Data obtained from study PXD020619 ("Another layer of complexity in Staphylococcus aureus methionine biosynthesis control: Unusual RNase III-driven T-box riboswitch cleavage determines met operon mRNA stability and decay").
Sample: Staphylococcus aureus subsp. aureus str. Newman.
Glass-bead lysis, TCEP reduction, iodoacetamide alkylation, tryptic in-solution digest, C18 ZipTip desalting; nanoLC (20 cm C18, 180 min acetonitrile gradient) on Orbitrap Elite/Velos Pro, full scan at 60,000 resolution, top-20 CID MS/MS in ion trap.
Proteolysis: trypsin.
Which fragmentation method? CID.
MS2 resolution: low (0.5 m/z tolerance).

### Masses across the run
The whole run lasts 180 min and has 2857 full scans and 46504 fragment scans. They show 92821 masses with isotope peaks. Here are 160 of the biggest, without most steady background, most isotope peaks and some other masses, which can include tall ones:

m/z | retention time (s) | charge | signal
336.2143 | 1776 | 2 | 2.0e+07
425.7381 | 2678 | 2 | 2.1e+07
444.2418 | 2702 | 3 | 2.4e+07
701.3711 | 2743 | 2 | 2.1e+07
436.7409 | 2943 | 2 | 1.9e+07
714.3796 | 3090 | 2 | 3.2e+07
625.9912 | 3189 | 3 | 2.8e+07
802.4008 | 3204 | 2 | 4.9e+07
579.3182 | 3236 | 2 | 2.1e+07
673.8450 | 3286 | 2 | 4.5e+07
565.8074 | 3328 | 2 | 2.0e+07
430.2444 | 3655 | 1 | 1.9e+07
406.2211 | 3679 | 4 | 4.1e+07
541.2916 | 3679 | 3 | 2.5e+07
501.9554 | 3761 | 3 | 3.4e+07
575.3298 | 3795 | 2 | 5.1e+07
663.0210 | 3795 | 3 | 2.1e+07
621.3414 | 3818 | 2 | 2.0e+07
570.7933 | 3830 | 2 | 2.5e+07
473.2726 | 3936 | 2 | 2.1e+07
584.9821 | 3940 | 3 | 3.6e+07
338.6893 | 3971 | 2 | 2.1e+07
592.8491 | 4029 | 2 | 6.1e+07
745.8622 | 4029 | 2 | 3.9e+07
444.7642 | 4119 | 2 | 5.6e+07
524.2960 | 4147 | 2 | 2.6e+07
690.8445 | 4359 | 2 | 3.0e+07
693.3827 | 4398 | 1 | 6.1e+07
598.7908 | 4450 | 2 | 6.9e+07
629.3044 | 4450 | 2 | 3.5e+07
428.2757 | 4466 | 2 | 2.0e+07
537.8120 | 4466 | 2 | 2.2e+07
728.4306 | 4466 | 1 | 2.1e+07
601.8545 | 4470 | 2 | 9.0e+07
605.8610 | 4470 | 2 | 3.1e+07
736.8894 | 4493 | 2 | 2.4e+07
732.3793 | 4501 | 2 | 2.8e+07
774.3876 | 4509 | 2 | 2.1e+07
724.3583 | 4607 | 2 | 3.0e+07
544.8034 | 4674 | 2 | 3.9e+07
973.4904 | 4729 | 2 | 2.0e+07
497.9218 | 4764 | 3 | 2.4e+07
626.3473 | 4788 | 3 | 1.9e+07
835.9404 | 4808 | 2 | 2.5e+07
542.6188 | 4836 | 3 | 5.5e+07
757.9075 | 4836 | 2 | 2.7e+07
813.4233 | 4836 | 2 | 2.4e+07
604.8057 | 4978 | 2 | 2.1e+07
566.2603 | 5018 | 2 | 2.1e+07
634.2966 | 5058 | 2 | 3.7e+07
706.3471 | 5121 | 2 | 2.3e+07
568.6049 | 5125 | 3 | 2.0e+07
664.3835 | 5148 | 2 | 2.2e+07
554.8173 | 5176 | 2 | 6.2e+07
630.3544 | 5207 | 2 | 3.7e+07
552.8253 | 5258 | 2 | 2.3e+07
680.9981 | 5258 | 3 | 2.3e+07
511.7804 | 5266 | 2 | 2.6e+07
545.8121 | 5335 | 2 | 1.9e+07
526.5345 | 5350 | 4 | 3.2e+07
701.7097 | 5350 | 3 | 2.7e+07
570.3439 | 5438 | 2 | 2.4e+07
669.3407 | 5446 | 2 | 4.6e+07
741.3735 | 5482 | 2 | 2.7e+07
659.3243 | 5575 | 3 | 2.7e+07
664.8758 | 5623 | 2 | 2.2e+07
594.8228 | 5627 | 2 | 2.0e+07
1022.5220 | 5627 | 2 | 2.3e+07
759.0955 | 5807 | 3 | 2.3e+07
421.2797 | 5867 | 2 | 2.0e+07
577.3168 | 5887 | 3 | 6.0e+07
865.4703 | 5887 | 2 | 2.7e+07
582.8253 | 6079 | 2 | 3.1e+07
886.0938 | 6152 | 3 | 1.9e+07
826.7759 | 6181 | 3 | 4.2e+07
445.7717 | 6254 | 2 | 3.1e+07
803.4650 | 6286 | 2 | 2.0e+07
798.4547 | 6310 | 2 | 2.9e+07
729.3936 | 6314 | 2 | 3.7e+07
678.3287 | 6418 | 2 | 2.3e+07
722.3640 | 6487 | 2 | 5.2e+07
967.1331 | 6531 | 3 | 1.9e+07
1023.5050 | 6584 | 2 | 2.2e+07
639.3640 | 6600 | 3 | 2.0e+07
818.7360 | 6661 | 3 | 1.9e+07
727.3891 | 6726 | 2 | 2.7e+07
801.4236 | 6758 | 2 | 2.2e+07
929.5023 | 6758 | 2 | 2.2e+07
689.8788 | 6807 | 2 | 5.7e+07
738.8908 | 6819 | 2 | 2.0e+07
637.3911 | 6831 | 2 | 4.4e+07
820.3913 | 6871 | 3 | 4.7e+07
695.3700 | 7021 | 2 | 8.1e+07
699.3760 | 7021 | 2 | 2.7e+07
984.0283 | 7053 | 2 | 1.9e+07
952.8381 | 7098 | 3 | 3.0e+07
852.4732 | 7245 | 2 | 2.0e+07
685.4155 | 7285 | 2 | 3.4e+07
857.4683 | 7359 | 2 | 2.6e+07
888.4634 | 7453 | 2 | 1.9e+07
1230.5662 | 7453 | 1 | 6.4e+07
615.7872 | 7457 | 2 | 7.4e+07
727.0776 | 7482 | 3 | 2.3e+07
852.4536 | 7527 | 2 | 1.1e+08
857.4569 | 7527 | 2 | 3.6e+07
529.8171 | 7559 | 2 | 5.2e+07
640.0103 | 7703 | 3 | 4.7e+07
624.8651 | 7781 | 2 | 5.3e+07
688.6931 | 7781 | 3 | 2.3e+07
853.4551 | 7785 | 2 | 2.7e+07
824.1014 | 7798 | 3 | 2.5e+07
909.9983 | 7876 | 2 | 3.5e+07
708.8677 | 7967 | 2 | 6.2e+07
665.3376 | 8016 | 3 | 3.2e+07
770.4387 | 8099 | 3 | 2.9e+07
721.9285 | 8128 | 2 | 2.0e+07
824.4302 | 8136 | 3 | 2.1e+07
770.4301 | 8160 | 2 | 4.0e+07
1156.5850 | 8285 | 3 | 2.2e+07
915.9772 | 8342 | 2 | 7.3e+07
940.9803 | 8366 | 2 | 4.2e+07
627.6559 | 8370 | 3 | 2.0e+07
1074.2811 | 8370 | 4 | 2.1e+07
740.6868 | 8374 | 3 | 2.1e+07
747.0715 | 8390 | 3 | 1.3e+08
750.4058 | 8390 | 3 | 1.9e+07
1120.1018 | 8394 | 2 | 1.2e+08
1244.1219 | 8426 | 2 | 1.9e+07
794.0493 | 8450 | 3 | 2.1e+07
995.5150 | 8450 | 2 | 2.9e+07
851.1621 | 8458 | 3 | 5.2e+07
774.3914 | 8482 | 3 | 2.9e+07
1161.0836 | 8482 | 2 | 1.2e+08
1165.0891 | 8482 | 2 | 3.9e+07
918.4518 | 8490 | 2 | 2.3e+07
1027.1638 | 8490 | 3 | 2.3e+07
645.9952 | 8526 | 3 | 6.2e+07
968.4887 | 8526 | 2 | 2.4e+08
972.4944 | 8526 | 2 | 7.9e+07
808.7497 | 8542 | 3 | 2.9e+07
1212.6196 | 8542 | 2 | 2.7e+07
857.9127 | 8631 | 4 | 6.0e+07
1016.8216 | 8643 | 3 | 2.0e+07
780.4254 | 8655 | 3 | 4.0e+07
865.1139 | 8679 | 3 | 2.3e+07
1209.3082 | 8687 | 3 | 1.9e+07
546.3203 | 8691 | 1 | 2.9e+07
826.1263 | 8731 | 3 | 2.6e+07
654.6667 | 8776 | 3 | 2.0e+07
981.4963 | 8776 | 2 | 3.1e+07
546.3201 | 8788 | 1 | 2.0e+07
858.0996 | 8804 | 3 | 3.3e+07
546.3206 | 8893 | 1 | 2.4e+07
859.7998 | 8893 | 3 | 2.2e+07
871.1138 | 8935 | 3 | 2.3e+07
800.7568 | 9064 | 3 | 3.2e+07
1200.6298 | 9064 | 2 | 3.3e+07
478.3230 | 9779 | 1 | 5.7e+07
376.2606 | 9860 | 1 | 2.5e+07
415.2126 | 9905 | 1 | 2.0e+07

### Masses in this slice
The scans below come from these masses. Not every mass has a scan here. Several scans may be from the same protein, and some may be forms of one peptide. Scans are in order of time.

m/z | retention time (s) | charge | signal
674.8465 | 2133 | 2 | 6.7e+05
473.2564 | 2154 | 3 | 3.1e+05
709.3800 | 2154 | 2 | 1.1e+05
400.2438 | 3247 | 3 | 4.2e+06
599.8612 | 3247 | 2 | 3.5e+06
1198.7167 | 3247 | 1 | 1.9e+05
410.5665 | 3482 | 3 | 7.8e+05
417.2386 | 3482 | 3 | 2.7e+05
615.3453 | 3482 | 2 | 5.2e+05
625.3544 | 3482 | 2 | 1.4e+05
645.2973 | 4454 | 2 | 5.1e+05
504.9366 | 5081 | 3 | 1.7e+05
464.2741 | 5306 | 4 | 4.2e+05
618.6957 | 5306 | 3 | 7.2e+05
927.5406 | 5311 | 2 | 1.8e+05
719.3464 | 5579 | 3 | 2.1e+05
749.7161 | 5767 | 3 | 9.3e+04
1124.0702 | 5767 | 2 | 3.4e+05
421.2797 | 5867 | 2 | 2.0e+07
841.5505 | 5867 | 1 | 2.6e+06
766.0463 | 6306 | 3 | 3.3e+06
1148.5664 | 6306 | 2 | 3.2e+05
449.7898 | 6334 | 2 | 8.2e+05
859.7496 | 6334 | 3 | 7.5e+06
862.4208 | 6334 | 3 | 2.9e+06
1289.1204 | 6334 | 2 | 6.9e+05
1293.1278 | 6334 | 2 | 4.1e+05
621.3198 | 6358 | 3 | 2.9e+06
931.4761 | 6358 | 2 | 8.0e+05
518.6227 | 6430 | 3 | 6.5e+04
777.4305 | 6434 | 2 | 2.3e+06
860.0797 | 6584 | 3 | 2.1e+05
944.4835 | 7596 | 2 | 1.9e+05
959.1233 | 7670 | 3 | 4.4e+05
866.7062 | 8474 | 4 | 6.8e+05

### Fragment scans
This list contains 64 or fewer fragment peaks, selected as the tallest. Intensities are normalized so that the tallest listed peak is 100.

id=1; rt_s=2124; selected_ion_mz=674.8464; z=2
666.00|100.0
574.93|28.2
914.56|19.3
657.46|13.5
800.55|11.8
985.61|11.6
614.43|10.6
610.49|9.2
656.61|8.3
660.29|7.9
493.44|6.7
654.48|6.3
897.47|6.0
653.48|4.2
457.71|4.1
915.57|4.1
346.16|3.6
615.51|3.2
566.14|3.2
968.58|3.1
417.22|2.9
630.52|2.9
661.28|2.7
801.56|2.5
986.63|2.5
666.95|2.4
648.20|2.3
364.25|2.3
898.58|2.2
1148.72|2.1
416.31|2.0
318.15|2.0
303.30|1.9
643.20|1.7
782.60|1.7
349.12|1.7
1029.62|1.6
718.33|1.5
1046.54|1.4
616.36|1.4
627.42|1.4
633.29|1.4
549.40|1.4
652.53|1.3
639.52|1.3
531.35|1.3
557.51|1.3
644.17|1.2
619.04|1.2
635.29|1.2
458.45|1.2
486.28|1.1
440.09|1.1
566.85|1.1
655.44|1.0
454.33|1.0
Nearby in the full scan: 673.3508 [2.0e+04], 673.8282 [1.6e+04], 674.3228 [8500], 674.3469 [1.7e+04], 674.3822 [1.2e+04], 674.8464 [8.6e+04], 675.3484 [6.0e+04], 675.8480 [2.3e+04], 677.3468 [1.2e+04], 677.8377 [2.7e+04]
Explained peaks: 666.00: precursor-H2O^2, 574.93: y10^2, 914.56: y8, 800.55: y7, 985.61: y9, 614.43: y5, 610.49: y11^2, 660.29: b6-H2O, 493.44: y9^2, 654.48: y6-NH3, 897.47: y8-NH3, 653.48: y6-H2O, 457.71: y8^2, 346.16: b3-H2O, 615.51: y5+i, 968.58: y9-NH3, 417.22: b4-H2O, 801.56: y7+i, 986.63: y9+i, 364.25: b3, 898.58: y8-NH3+i, 1148.72: y10, 416.31: y3, 655.44: y6-NH3+i
Ranked matches:
* EAYANEGPTLKR (99%)
Source protein: Large ribosomal subunit protein uL22 (rplV, A6QJ87)

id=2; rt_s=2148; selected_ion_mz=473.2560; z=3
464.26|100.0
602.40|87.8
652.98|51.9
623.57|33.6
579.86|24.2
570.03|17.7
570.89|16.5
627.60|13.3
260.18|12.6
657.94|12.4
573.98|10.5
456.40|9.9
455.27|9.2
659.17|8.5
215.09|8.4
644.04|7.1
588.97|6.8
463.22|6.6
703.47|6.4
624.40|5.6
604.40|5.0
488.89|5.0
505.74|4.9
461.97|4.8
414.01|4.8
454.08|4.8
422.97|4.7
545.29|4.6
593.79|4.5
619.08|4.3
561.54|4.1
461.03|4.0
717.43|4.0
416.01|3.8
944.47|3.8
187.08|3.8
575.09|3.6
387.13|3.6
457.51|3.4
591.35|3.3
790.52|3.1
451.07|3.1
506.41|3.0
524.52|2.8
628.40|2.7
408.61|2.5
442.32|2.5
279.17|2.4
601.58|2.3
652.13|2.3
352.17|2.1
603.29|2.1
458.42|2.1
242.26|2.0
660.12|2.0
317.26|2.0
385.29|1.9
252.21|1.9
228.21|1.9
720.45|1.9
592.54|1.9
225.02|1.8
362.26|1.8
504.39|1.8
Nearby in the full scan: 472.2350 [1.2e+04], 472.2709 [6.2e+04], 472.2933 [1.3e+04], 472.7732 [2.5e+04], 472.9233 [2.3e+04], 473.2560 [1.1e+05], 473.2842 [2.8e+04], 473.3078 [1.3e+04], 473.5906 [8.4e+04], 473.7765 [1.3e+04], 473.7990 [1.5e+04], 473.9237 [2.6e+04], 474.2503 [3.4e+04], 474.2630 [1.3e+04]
Explained peaks: 602.40: y10^2, 652.98: y11^2, 579.86: b10^2, 260.18: y2, 215.09: b2, 488.89: y8^2, 545.29: y9^2, 187.08: a2, 591.35: y5, 442.32: b4
Ranked matches:
* ITNIKQESEDIK (99%)
Source protein: nitric oxide dioxygenase (NWMN_0175, A0A0H3K6G1)

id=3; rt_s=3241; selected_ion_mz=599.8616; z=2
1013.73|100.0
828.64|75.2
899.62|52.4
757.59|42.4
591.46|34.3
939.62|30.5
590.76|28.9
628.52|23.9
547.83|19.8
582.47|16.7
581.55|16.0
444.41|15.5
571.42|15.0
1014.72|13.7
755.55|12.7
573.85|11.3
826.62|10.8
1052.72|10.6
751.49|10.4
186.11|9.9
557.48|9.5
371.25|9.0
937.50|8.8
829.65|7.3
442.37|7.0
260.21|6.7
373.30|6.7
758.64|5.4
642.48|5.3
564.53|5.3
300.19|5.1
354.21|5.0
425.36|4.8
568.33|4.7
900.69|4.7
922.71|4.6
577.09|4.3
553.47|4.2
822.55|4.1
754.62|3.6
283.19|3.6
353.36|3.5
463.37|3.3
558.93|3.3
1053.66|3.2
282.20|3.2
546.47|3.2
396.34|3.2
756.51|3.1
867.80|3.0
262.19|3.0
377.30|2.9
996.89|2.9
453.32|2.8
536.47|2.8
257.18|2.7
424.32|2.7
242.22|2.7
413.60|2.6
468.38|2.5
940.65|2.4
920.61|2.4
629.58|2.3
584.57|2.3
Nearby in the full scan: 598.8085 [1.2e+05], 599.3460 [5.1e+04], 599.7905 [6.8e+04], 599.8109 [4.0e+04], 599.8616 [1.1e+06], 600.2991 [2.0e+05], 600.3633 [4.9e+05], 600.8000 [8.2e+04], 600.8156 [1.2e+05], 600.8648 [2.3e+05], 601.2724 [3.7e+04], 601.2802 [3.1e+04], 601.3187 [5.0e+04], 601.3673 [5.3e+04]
Explained peaks: 1013.73: y10, 828.64: y8, 899.62: y9, 757.59: y7, 939.62: b10, 590.76: precursor-H2O^2, 628.52: y6, 444.41: y4, 571.42: b6, 1014.72: y10+i, 755.55: b8, 826.62: b9, 1052.72: b11, 186.11: b2, 557.48: y5, 371.25: b4, 829.65: y8+i, 442.37: b5, 260.21: y2, 373.30: y3, 758.64: y7+i, 642.48: b7, 300.19: b3, 354.21: b4-NH3, 425.36: b5-NH3, 900.69: y9+i, 283.19: b3-NH3, 353.36: b4-H2O, 1053.66: b11+i, 282.20: b3-H2O, 756.51: b8+i, 424.32: b5-H2O, 242.22: y2-H2O, 940.65: b10+i, 629.58: y6+i
Ranked matches:
* GKNAAEAIAILK (99%)
Source protein: Large ribosomal subunit protein uL22 (rplV, A6QJ87)

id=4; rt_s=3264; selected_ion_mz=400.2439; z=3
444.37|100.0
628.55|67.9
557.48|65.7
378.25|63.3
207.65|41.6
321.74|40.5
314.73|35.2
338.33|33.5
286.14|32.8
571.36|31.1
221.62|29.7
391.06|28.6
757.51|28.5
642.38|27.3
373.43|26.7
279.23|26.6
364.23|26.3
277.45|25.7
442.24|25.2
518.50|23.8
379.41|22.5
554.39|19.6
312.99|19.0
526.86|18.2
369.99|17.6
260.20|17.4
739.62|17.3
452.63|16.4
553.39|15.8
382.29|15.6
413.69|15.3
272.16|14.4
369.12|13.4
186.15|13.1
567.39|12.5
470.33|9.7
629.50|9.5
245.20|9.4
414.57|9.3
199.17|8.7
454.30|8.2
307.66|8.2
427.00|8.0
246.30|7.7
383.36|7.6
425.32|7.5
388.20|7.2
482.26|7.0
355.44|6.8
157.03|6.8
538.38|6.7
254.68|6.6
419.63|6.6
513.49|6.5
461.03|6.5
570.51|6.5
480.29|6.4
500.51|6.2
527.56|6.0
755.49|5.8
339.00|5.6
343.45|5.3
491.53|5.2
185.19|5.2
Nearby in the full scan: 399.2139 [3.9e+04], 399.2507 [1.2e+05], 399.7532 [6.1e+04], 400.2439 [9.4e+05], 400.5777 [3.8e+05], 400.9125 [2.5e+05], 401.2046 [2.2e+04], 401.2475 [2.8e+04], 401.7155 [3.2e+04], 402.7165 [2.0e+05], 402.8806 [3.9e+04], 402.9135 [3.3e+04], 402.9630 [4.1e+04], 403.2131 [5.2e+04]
The same neutral mass as scan 3, at another charge and at about the same time. The peaks in common include that scan's b7, b8, y2, y3, y4, y5, y6 and y7.
Explained peaks: 444.37: y4, 628.55: y6, 557.48: y5, 378.25: b8^2, 321.74: b7^2, 314.73: y6^2, 286.14: b6^2, 571.36: b6 or y11^2, 221.62: b5^2, 757.51: y7, 642.38: b7, 373.43: y3, 279.23: y5^2, 442.24: b5, 526.86: b11^2, 260.20: y2, 413.69: b9^2, 272.16: a3, 186.15: b2, 470.33: b10^2, 629.50: y6+i, 425.32: b5-NH3, 755.49: b8
Ranked matches:
* GKNAAEAIAILK (99%)
Source protein: Large ribosomal subunit protein uL22 (rplV, A6QJ87)

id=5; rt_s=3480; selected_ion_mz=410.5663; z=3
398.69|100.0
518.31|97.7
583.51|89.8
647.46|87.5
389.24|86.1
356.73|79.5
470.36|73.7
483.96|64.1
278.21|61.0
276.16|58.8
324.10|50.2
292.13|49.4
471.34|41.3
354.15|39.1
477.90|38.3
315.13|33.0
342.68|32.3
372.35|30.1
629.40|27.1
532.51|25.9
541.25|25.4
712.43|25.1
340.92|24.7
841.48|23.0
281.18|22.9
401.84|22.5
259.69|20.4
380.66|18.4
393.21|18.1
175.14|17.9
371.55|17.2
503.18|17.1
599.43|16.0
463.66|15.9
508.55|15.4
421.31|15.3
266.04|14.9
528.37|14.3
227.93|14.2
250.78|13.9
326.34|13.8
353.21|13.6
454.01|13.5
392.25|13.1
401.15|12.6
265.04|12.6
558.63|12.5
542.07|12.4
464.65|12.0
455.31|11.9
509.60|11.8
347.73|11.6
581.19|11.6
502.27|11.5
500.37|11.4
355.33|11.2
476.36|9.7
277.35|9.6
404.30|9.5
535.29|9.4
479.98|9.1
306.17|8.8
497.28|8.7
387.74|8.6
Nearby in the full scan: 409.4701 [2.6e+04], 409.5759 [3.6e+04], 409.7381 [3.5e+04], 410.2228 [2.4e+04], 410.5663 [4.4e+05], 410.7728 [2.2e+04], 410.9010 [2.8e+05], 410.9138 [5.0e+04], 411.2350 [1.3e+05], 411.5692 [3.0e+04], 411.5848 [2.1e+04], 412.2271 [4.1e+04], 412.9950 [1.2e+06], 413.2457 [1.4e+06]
Explained peaks: 518.31: y4, 583.51: b5, 647.46: y5, 389.24: y3, 356.73: b6^2, 470.36: b4, 276.16: y2, 324.10: y5^2, 292.13: b5^2, 477.90: b8^2, 712.43: b6, 841.48: b7, 259.69: y4^2, 380.66: y6^2, 175.14: y1, 421.31: b7^2, 528.37: b9^2, 502.27: y8^2
Ranked matches:
* AREIIEEITR (99%)
Source protein: Polyribonucleotide nucleotidyltransferase (pnp, A6QGH3)

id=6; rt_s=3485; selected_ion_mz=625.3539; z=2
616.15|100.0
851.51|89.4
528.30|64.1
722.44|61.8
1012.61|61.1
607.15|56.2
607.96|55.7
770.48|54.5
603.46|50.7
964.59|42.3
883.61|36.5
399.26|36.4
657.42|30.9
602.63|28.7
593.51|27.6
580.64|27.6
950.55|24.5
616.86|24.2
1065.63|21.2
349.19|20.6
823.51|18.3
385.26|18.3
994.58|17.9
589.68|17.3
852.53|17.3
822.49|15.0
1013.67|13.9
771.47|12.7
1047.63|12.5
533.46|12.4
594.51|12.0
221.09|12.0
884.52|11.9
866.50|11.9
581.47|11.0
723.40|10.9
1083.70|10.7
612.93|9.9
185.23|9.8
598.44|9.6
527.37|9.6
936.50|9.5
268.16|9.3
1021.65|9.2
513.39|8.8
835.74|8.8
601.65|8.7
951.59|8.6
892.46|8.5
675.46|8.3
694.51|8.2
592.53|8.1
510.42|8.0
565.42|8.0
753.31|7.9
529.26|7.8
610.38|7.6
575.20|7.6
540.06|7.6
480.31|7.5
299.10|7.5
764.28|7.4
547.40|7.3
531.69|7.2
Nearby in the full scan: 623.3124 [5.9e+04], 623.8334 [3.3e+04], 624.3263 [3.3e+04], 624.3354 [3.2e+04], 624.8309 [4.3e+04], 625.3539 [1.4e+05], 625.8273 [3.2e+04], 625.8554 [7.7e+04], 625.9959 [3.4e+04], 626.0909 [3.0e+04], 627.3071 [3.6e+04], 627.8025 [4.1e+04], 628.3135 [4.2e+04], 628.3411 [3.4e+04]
Explained peaks: 616.15: precursor-H2O^2, 851.51: b7, 528.30: y4, 722.44: b6, 1012.61: y8, 770.48: y6, 964.59: b8, 883.61: y7, 399.26: y3, 657.42: y5, 593.51: b5, 1065.63: b9, 349.19: b3-H2O, 823.51: a7, 994.58: y8-H2O, 852.53: b7+i, 1013.67: y8+i, 771.47: y6+i, 1047.63: b9-H2O, 533.46: b9^2, 594.51: b5+i, 221.09: b2-NH3, 884.52: y7+i, 866.50: y7-NH3, 723.40: b6+i, 185.23: y1, 694.51: a6, 565.42: a5, 753.31: y6-NH3, 529.26: y4+i, 480.31: b4
Ranked matches:
* AR(+10.01)EIIEEITR(+10.01) (99%)
Source protein: Polyribonucleotide nucleotidyltransferase (pnp, A6QGH3)

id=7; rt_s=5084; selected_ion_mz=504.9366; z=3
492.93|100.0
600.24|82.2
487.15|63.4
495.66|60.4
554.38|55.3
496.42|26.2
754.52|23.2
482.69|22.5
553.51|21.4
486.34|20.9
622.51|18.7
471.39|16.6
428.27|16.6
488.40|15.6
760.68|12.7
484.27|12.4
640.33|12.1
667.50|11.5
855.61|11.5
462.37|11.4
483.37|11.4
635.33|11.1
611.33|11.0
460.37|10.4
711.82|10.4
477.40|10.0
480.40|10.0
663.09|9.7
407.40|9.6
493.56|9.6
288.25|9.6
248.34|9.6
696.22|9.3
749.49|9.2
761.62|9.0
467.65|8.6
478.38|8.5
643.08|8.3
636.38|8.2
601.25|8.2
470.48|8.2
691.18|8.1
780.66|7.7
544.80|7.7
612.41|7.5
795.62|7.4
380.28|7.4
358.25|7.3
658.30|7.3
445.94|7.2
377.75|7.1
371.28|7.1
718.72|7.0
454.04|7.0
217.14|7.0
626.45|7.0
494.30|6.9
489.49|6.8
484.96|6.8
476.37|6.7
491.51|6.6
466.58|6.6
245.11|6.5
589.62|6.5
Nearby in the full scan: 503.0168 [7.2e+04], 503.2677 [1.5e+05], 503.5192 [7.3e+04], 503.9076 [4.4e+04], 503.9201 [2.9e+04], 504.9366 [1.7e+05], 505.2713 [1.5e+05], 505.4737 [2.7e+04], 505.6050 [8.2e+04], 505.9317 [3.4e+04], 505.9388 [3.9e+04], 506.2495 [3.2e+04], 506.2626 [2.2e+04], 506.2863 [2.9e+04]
Explained peaks: 600.24: y10^2, 554.38: y4, 754.52: y6, 428.27: y7^2, 667.50: y5, 855.61: y7, 635.33: b11^2, 480.40: b9^2, 407.40: y3, 380.28: b7^2, 658.30: b6, 377.75: y6^2, 626.45: b11-H2O^2, 484.96: y8^2
Ranked matches:
* EKGTEITSIFYPK (99%)
Source protein: nitric oxide dioxygenase (NWMN_0175, A0A0H3K6G1)

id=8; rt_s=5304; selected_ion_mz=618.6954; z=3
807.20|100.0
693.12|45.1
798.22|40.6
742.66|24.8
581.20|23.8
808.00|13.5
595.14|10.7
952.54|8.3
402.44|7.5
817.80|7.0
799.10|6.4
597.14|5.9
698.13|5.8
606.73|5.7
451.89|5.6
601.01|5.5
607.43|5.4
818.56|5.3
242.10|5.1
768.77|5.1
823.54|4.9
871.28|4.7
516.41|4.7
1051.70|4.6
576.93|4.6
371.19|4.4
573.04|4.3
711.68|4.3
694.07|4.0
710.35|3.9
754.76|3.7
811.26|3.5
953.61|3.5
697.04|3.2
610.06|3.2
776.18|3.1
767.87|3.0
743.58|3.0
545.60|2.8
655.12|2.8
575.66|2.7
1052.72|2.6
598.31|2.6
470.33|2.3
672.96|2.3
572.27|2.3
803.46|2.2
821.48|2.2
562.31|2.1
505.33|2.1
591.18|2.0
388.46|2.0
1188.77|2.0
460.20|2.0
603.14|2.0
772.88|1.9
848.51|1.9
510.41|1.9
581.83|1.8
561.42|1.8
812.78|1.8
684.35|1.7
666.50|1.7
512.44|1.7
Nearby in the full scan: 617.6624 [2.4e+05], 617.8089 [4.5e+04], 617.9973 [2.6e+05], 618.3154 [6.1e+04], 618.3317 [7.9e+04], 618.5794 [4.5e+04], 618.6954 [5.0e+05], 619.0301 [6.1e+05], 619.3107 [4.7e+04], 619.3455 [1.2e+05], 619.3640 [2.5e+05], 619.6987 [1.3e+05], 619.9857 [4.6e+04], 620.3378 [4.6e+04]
Explained peaks: 807.20: y14^2, 693.12: y12^2, 798.22: y14-H2O^2, 742.66: y13^2, 581.20: y15^3, 595.14: y10^2, 952.54: y8, 451.89: b8^2, 242.10: b2, 823.54: y7, 871.28: y15^2, 516.41: b9^2, 1051.70: y9, 371.19: b3, 573.04: b10^2, 710.35: y6, 953.61: y8+i, 1052.72: y9+i, 470.33: b4, 672.96: b12^2, 803.46: b7
Ranked matches:
* LKEVPVHVELISYISK (99%)
Source protein: Uncharacterized protein (NWMN_0647, A0A0H3K6N5)

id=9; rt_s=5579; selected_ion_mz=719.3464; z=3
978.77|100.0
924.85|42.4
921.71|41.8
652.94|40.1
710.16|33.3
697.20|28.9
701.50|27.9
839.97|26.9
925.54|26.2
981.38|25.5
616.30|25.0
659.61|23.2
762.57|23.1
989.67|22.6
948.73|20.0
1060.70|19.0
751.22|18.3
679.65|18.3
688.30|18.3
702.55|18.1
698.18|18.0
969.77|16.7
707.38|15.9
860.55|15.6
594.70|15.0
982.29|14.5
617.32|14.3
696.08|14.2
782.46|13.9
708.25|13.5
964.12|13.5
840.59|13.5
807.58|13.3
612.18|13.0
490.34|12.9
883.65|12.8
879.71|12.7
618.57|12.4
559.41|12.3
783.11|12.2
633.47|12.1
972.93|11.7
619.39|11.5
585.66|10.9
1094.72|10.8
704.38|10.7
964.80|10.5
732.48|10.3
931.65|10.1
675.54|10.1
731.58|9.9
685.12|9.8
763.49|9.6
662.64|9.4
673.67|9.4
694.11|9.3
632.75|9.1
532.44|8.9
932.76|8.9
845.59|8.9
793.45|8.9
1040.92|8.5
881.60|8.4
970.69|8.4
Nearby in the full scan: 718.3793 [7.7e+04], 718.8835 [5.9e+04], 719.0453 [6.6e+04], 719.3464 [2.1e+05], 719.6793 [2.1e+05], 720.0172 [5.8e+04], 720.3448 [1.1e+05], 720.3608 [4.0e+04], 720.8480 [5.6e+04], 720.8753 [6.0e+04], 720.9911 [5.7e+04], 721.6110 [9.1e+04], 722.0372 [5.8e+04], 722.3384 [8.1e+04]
Explained peaks: 978.77: y15^2, 921.71: y14^2, 652.94: y15^3, 839.97: y13^2, 925.54: y7, 616.30: b10^2 or y5-NH3, 659.61: y10^2, 762.57: b12^2 or y6, 782.46: y12^2, 633.47: y5, 532.44: y4
Ranked matches:
* SLNYDMDRVHYETFIPR (99%)
Source protein: nitric oxide dioxygenase (NWMN_0175, A0A0H3K6G1)

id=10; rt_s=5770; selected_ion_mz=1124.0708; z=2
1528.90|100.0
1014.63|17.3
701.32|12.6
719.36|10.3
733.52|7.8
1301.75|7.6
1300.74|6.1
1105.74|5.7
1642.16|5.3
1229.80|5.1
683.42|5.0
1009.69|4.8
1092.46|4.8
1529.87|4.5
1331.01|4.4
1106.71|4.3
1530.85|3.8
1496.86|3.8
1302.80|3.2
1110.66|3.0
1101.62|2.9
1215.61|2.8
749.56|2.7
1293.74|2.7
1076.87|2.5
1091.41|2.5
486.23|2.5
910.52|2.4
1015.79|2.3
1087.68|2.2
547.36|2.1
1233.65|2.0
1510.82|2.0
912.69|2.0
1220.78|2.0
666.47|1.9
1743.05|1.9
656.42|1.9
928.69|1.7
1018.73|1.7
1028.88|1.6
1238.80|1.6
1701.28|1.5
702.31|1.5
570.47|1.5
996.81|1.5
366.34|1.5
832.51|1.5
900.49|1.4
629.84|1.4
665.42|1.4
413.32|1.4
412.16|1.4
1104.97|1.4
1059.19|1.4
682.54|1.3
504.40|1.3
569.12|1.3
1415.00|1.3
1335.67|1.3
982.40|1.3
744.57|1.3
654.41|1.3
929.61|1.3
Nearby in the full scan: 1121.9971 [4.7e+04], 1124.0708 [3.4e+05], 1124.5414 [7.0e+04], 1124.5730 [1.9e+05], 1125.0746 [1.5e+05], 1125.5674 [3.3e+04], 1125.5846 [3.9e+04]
Explained peaks: 1528.90: y14, 1014.63: y9, 701.32: b7-H2O, 719.36: b7, 733.52: y6, 1105.74: b11, 1642.16: y15, 1229.80: y11, 1529.87: y14+i, 1106.71: b11+i, 1496.86: b15-H2O, 1215.61: b12-H2O, 1015.79: y9+i, 1087.68: b11-H2O, 547.36: y4, 1233.65: b12, 1510.82: y14-H2O
Ranked matches:
* MASSQTIPTTSQPAIGEWITK (99%)
Source protein: DegV domain-containing protein (P0A0N2)

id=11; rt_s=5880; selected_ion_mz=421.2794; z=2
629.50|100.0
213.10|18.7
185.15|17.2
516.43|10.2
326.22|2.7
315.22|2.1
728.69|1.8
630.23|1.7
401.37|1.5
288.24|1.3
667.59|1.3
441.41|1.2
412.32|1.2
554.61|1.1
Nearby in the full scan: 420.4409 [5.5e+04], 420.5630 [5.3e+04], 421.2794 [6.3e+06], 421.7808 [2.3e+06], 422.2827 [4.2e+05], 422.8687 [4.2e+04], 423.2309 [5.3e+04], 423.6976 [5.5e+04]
Explained peaks: 629.50: y5, 213.10: b2, 185.15: a2, 516.43: y4, 326.22: b3, 315.22: y5^2, 401.37: y3, 667.59: b6, 441.41: b4
Ranked matches:
* LVLDLIR (99%)
Source protein: Large ribosomal subunit protein uL22 (rplV, A6QJ87)

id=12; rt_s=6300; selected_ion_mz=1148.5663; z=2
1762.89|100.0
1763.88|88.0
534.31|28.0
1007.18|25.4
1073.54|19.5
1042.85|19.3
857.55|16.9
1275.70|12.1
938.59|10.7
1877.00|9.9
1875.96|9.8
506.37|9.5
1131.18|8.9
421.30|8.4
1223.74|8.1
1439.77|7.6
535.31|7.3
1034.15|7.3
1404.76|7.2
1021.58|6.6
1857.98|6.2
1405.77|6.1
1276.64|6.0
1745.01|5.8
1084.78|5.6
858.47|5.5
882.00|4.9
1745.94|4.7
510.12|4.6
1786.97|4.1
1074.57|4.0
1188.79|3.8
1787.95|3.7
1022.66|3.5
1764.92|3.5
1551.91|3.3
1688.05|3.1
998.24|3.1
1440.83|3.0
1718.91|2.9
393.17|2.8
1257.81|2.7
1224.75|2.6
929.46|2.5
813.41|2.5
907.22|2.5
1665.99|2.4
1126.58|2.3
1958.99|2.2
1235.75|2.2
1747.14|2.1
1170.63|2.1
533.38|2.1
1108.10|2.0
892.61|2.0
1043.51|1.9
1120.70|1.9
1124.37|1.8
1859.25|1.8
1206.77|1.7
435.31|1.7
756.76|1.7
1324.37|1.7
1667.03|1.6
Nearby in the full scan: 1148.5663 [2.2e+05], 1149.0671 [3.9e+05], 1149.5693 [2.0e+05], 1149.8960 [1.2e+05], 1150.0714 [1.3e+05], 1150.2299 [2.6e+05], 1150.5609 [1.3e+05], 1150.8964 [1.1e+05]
Explained peaks: 1762.89: y15, 1763.88: y15+i, 534.31: b5, 1007.18: y17^2, 1073.54: y9, 1042.85: y18^2, 857.55: y7, 1275.70: y11, 938.59: y16^2, 1877.00: y16+i, 1875.96: y16, 506.37: a5, 421.30: b4, 1223.74: b11, 1439.77: b13, 535.31: b5+i, 1404.76: y12, 1021.58: b9, 1405.77: y12+i, 1276.64: y11+i, 1745.01: y15-H2O, 858.47: y7+i, 882.00: y15^2, 1786.97: b16, 1074.57: y9+i, 1787.95: b16+i, 1022.66: b9+i, 1551.91: y13, 1688.05: b15, 1440.83: b13+i, 1224.75: b11+i, 1958.99: b18, 1170.63: y10-H2O, 892.61: b8
Ranked matches:
* VIAHLPNFESDTDTFVATYR (99%)
Source protein: Uncharacterized protein (NWMN_0647, A0A0H3K6N5)

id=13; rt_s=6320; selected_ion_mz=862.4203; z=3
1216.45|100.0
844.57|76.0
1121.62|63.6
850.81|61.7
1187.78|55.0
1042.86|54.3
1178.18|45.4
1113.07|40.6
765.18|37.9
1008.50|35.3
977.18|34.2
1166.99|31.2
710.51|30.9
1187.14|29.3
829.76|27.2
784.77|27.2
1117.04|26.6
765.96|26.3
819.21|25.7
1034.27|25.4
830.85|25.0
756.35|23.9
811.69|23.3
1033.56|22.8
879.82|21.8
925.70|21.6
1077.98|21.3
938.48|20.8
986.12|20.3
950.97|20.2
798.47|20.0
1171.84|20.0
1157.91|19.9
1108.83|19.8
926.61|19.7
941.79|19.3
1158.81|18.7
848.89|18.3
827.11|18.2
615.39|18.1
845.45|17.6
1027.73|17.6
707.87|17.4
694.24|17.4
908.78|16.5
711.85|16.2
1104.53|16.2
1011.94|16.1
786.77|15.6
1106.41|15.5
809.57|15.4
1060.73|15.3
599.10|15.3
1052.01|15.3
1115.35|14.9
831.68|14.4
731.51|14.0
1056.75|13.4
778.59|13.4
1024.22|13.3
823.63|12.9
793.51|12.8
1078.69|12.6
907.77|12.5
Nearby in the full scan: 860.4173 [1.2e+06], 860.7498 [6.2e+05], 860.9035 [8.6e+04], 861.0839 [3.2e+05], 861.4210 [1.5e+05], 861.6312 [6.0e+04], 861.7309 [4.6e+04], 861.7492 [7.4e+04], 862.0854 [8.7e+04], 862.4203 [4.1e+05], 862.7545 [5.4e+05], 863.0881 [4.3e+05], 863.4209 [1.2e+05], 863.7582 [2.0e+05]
Explained peaks: 1216.45: b22^2, 1121.62: y20^2, 1042.86: y18^2, 765.18: b14^2, 1166.99: b21^2, 710.51: y6, 1187.14: y21^2, 1117.04: b20^2, 925.70: y8, 1077.98: y19^2, 938.48: b17^2, 986.12: y17^2, 615.39: b6, 707.87: b13^2, 1060.73: b19^2, 1056.75: y9, 793.51: y13^2 or y7-H2O
Ranked matches:
* VLMSALANAEHNYDMNTDELVVK(+8.01) (99%)
Source protein: Large ribosomal subunit protein uL22 (rplV, A6QJ87)

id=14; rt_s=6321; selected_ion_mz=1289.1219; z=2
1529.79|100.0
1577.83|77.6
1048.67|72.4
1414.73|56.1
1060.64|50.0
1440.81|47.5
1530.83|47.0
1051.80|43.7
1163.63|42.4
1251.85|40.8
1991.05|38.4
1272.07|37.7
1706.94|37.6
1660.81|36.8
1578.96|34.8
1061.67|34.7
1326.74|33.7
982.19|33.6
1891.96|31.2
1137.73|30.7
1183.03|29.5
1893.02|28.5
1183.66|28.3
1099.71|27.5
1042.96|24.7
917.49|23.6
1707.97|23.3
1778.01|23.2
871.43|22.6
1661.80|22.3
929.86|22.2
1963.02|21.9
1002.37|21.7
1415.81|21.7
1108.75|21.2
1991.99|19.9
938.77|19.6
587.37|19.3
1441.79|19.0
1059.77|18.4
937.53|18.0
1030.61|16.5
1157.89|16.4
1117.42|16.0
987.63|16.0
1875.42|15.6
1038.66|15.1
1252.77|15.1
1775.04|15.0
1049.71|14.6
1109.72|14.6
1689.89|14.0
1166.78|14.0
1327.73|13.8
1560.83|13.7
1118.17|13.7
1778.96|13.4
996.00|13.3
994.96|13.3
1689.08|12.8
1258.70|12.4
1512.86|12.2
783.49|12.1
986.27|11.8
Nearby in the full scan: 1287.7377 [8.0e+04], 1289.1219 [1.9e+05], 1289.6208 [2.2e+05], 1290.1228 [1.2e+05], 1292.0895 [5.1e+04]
Compared with scan 13, the neutral mass is about 8.01 Da lighter. Recurring here: that scan's b17^2, b19^2 and b21^2. Moved by the same mass, divided by the ion's charge: that scan's y8 to 917.49, y9 to 1048.67, y17^2 to 982.19, y18^2 to 1038.66.
Explained peaks: 1529.79: b14, 1577.83: y13, 1048.67: y9, 1414.73: b13, 1060.64: b19^2, 1440.81: y12, 1530.83: b14+i, 1163.63: y10, 1251.85: b12, 1991.05: b18, 1706.94: y14, 1660.81: b15, 1578.96: y13+i, 1326.74: y11, 982.19: y17^2, 1891.96: y16, 1137.73: b11, 1893.02: y16+i, 917.49: y8, 1707.97: y14+i, 1778.01: y15, 871.43: b9, 1661.80: b15+i, 1963.02: y17, 1415.81: b13+i, 1991.99: b18+i, 938.77: b17^2, 587.37: y5 or a6, 1441.79: y12+i, 937.53: y16-H2O^2, 1030.61: y9-H2O, 1038.66: y18^2, 1252.77: b12+i, 1775.04: b16, 1049.71: y9+i, 1166.78: b21^2, 1327.73: y11+i, 1560.83: y13-NH3, 1778.96: y15+i, 996.00: b18^2, 1512.86: b14-NH3, 783.49: b8-NH3
Ranked matches:
* VLMSALANAEHNYDMNTDELVVK (99%)
Source protein: Large ribosomal subunit protein uL22 (rplV, A6QJ87)

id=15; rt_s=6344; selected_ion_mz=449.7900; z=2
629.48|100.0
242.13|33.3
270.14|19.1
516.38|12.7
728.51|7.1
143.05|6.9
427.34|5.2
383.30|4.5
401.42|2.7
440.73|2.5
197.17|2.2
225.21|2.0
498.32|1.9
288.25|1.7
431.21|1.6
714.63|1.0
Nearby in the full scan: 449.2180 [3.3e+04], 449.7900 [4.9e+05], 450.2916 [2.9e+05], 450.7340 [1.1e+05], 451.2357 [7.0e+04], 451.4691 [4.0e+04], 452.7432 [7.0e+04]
Against scan 11, this peptide measures about 57.02 Da heavier. The peaks in common include that scan's y3, y4 and y5. Moved by the same mass: scan 11's b2 to 270.14.
Explained peaks: 629.48: y5, 242.13: a2, 270.14: b2, 516.38: y4, 728.51: y6, 143.05: a1, 401.42: y3, 440.73: precursor-H2O^2, 288.25: y2
Ranked matches:
* (+57.02)-LVLDLIR (85%)
Source protein: Large ribosomal subunit protein uL22 (rplV, A6QJ87)

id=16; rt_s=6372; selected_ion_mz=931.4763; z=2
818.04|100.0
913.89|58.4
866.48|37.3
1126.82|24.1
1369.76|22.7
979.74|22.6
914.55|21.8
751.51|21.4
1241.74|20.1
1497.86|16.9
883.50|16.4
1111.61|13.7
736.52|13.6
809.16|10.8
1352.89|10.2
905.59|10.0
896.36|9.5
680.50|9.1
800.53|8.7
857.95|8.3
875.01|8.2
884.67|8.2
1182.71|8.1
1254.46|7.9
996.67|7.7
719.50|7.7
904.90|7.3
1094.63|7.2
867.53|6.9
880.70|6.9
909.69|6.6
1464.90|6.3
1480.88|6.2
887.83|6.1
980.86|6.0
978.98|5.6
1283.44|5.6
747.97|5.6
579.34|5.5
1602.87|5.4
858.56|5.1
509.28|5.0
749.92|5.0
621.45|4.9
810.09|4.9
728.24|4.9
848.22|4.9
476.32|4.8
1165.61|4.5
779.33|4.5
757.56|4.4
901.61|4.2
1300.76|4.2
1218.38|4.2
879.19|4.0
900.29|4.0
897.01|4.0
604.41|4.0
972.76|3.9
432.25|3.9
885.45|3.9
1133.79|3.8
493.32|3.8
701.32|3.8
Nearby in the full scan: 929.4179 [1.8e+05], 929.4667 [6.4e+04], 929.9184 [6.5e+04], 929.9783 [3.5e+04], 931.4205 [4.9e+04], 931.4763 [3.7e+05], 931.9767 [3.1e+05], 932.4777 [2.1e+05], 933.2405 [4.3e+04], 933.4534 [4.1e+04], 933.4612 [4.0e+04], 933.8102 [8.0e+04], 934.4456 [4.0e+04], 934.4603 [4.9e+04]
Explained peaks: 818.04: y14^2, 866.48: y8, 1126.82: y10, 1369.76: y12, 979.74: y9, 751.51: y7, 1241.74: y11, 1497.86: y13, 883.50: b7, 1111.61: b9, 736.52: b6, 809.16: y14-H2O^2, 680.50: y6, 875.01: y15^2, 884.67: b7+i, 1182.71: b10, 996.67: b8, 719.50: b6-NH3, 1094.63: b9-NH3, 867.53: y8+i, 1480.88: y13-NH3, 980.86: y9+i, 579.34: y5, 1602.87: b14, 621.45: b5, 476.32: b4-NH3, 1165.61: b10-NH3, 604.41: b5-NH3, 432.25: y4, 493.32: b4
Ranked matches:
* LNHQQDFIDATFTALK (99%)
Source protein: Uncharacterized protein (NWMN_0647, A0A0H3K6N5)

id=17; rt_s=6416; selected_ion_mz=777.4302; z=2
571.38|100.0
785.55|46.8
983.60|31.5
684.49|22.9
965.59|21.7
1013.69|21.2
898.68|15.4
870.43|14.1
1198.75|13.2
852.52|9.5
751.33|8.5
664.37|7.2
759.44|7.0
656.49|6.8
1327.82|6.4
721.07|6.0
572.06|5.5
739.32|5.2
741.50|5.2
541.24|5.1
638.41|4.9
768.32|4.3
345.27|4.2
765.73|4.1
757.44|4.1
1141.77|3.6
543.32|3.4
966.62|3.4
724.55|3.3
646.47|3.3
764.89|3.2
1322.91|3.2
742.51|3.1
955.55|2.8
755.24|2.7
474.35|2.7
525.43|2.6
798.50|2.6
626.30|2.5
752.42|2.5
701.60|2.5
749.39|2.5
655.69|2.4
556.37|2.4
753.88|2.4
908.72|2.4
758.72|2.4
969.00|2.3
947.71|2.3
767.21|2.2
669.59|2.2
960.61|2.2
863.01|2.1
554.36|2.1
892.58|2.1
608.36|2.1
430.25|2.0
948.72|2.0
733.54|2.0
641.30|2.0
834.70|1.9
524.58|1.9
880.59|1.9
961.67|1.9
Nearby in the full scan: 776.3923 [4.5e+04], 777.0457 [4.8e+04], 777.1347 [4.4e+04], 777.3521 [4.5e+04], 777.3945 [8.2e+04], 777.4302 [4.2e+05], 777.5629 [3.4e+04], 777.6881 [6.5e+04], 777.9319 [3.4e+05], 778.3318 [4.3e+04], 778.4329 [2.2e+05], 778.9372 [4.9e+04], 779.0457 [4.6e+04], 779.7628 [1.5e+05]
Explained peaks: 571.38: y5, 785.55: y7, 983.60: b9, 684.49: y6, 965.59: b9-H2O, 1013.69: y9, 898.68: y8, 870.43: b8, 1198.75: y11, 852.52: b8-H2O, 656.49: b6, 1327.82: y12, 721.07: y13^2, 741.50: a7, 638.41: b6-H2O, 345.27: y3, 1141.77: y10, 1322.91: b12, 474.35: y4, 554.36: y5-NH3, 880.59: y8-H2O
Ranked matches:
* ILEGQDITLPELGR (99%)
Source protein: Uncharacterized protein (NWMN_0647, A0A0H3K6N5)

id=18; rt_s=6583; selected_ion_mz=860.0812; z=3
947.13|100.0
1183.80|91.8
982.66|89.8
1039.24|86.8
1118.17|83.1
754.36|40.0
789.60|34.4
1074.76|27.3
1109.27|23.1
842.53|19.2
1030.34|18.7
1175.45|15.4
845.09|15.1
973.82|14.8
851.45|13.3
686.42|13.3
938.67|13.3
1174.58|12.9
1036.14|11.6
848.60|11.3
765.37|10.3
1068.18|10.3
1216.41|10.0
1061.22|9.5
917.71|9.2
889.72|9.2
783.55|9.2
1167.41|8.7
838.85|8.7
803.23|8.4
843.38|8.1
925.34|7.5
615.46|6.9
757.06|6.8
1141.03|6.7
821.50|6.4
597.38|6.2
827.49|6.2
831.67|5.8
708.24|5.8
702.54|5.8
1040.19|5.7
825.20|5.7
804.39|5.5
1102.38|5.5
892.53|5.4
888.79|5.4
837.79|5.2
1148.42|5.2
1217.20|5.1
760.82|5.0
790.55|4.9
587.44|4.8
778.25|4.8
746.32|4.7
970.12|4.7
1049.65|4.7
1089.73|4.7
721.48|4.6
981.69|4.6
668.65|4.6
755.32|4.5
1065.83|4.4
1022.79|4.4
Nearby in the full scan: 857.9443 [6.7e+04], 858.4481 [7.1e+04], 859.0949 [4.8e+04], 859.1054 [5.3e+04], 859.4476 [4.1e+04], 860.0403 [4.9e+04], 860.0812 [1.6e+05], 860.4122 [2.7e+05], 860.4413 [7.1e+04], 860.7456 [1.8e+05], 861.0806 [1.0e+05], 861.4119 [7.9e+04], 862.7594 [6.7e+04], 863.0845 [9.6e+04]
Explained peaks: 947.13: y16^2, 1183.80: y21^2, 982.66: y17^2, 1039.24: y18^2, 1118.17: y20^2, 789.60: y21^3 or y13^2, 1074.76: y19^2, 686.42: b7, 1174.58: y21-H2O^2, 1216.41: b22^2, 1061.22: b19^2, 917.71: y8, 889.72: y15^2, 1167.41: b21^2, 803.23: y7, 615.46: b6, 597.38: b6-H2O, 702.54: y6, 804.39: y7+i, 721.48: y12^2
Ranked matches:
* VLMSALANAEHN(+0.98)YDMNTDELVVK (40%)
* VLMSALANAEHNYDMN(+0.98)TDELVVK (35%)
* VLMSALAN(+0.98)AEHNYDMNTDELVVK (20%)
Source protein: Large ribosomal subunit protein uL22 (rplV, A6QJ87)

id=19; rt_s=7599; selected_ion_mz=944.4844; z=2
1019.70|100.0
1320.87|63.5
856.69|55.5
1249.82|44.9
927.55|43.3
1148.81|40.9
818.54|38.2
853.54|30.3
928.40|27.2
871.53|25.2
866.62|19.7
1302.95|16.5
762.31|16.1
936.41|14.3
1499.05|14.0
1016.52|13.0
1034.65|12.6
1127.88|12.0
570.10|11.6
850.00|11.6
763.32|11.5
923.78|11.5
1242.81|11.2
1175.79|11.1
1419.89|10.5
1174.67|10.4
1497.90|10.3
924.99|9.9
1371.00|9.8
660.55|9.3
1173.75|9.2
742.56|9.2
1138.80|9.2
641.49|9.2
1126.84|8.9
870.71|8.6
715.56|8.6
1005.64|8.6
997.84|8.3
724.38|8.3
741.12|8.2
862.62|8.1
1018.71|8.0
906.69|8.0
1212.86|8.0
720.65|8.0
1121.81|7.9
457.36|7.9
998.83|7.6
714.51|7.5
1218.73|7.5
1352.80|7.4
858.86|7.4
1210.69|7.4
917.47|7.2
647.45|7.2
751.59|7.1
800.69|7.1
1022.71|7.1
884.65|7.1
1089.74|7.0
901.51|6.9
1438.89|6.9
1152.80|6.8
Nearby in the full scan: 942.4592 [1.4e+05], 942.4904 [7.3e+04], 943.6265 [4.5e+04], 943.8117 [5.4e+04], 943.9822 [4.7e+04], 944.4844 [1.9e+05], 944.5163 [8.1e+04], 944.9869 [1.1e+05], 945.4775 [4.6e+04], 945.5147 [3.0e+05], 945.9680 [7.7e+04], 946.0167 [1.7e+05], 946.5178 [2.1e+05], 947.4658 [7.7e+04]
Explained peaks: 871.53: b15^2, 866.62: y8, 762.31: b6, 1497.90: y13, 1126.84: y10, 1352.80: y12-NH3, 647.45: b5, 751.59: y7, 1022.71: b8
Ranked matches:
* (+26.02)-LNHQQDFIDATFTALK (25%)
Source protein: Uncharacterized protein (NWMN_0647, A0A0H3K6N5), if the peptide is right

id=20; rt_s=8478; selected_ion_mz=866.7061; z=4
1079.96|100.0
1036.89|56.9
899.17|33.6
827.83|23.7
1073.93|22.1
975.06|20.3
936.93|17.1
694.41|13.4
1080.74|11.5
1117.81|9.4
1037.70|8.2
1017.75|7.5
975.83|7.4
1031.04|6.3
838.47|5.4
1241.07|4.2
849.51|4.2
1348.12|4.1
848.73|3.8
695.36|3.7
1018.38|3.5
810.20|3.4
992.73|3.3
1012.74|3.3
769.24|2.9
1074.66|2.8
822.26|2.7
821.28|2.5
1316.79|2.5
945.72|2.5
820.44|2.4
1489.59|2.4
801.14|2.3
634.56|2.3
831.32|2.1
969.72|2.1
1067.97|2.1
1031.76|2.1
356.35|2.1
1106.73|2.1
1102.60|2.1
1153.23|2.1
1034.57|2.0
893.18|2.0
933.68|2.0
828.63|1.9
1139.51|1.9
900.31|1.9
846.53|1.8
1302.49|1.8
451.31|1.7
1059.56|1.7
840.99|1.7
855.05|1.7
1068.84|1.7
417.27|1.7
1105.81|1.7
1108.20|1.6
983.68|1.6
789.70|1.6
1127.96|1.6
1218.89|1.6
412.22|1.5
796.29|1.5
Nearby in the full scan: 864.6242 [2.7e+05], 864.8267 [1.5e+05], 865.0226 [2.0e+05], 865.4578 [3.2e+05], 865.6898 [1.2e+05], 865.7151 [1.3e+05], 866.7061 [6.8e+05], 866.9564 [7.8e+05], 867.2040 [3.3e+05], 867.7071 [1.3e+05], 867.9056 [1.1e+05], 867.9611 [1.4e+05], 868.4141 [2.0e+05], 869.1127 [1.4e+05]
Explained peaks: 1079.96: y30^3, 1036.89: y29^3, 899.17: y25^3, 827.83: y23^3, 1073.93: y30-H2O^3 or y30-NH3^3, 975.06: y27^3, 936.93: y26^3, 769.24: b7, 820.44: y8, 356.35: b3, 1034.57: y10
Ranked matches:
* ILEGQDITLPELGRELENITGHTIADSTGEIK via the M+1 peak (90%)
* ILEGQDITLPELGRELEN(+0.98)ITGHTIADSTGEIK (5%)
Source protein: Uncharacterized protein (NWMN_0647, A0A0H3K6N5)

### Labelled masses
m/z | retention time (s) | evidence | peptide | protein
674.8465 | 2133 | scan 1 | EAYANEGPTLKR | rplV
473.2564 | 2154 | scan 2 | ITNIKQESEDIK | nitric oxide dioxygenase (A0A0H3K6G1)
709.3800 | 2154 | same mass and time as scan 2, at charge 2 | ITNIKQESEDIK | nitric oxide dioxygenase (A0A0H3K6G1)
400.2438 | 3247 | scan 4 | GKNAAEAIAILK | rplV
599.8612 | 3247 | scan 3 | GKNAAEAIAILK | rplV
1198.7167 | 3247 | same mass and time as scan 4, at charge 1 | GKNAAEAIAILK | rplV
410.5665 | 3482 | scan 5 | AREIIEEITR | pnp
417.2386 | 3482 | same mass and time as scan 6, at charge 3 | AR(+10.01)EIIEEITR(+10.01) | pnp
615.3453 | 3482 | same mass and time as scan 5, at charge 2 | AREIIEEITR | pnp
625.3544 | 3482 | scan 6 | AR(+10.01)EIIEEITR(+10.01) | pnp
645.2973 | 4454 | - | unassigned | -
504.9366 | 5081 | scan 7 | EKGTEITSIFYPK | nitric oxide dioxygenase (A0A0H3K6G1)
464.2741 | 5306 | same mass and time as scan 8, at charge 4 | LKEVPVHVELISYISK | Uncharacterized protein (A0A0H3K6N5)
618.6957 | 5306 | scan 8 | LKEVPVHVELISYISK | Uncharacterized protein (A0A0H3K6N5)
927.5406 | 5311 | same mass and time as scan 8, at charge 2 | LKEVPVHVELISYISK | Uncharacterized protein (A0A0H3K6N5)
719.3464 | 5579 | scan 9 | SLNYDMDRVHYETFIPR | nitric oxide dioxygenase (A0A0H3K6G1)
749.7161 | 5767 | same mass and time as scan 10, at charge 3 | MASSQTIPTTSQPAIGEWITK | DegV domain-containing protein (P0A0N2)
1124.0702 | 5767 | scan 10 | MASSQTIPTTSQPAIGEWITK | DegV domain-containing protein (P0A0N2)
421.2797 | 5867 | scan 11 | LVLDLIR | rplV
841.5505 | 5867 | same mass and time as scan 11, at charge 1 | LVLDLIR | rplV
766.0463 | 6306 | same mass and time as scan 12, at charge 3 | VIAHLPNFESDTDTFVATYR | Uncharacterized protein (A0A0H3K6N5)
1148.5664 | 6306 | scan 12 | VIAHLPNFESDTDTFVATYR | Uncharacterized protein (A0A0H3K6N5)
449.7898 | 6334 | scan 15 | (+57.02)-LVLDLIR | rplV
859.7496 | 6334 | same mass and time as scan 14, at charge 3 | VLMSALANAEHNYDMNTDELVVK | rplV
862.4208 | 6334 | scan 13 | VLMSALANAEHNYDMNTDELVVK(+8.01) | rplV
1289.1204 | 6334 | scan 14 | VLMSALANAEHNYDMNTDELVVK | rplV
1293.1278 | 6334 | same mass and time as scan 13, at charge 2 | VLMSALANAEHNYDMNTDELVVK(+8.01) | rplV
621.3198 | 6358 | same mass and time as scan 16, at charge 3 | LNHQQDFIDATFTALK | Uncharacterized protein (A0A0H3K6N5)
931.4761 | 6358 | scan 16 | LNHQQDFIDATFTALK | Uncharacterized protein (A0A0H3K6N5)
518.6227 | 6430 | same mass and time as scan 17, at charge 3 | ILEGQDITLPELGR | Uncharacterized protein (A0A0H3K6N5)
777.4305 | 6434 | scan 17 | ILEGQDITLPELGR | Uncharacterized protein (A0A0H3K6N5)
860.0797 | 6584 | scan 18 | VLMSALANAEHN(+0.98)YDMNTDELVVK (site uncertain) | rplV
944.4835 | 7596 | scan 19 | (+26.02)-LNHQQDFIDATFTALK (only a guess) | Uncharacterized protein (A0A0H3K6N5), if the peptide is right
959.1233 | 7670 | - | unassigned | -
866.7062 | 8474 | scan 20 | ILEGQDITLPELGRELENITGHTIADSTGEIK via the M+1 peak | Uncharacterized protein (A0A0H3K6N5)

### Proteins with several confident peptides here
- Scans 1, 3, 4, 11, 13, 14, 15 and 18: 4 peptides of Large ribosomal subunit protein uL22 (rplV, A6QJ87). These scans cover residues 19-37 and 50-84 of its 117 residues.
- Scans 2, 7 and 9: 3 peptides of nitric oxide dioxygenase (NWMN_0175, A0A0H3K6G1). These scans cover residues 19-31, 154-165 and 360-376 of its 381 residues.
- Scans 8, 12, 16, 17 and 20: 5 peptides of Uncharacterized protein (NWMN_0647, A0A0H3K6N5). These scans cover residues 8-39, 41-76 and 82-97 of its 99 residues. Scan 19 may belong here too.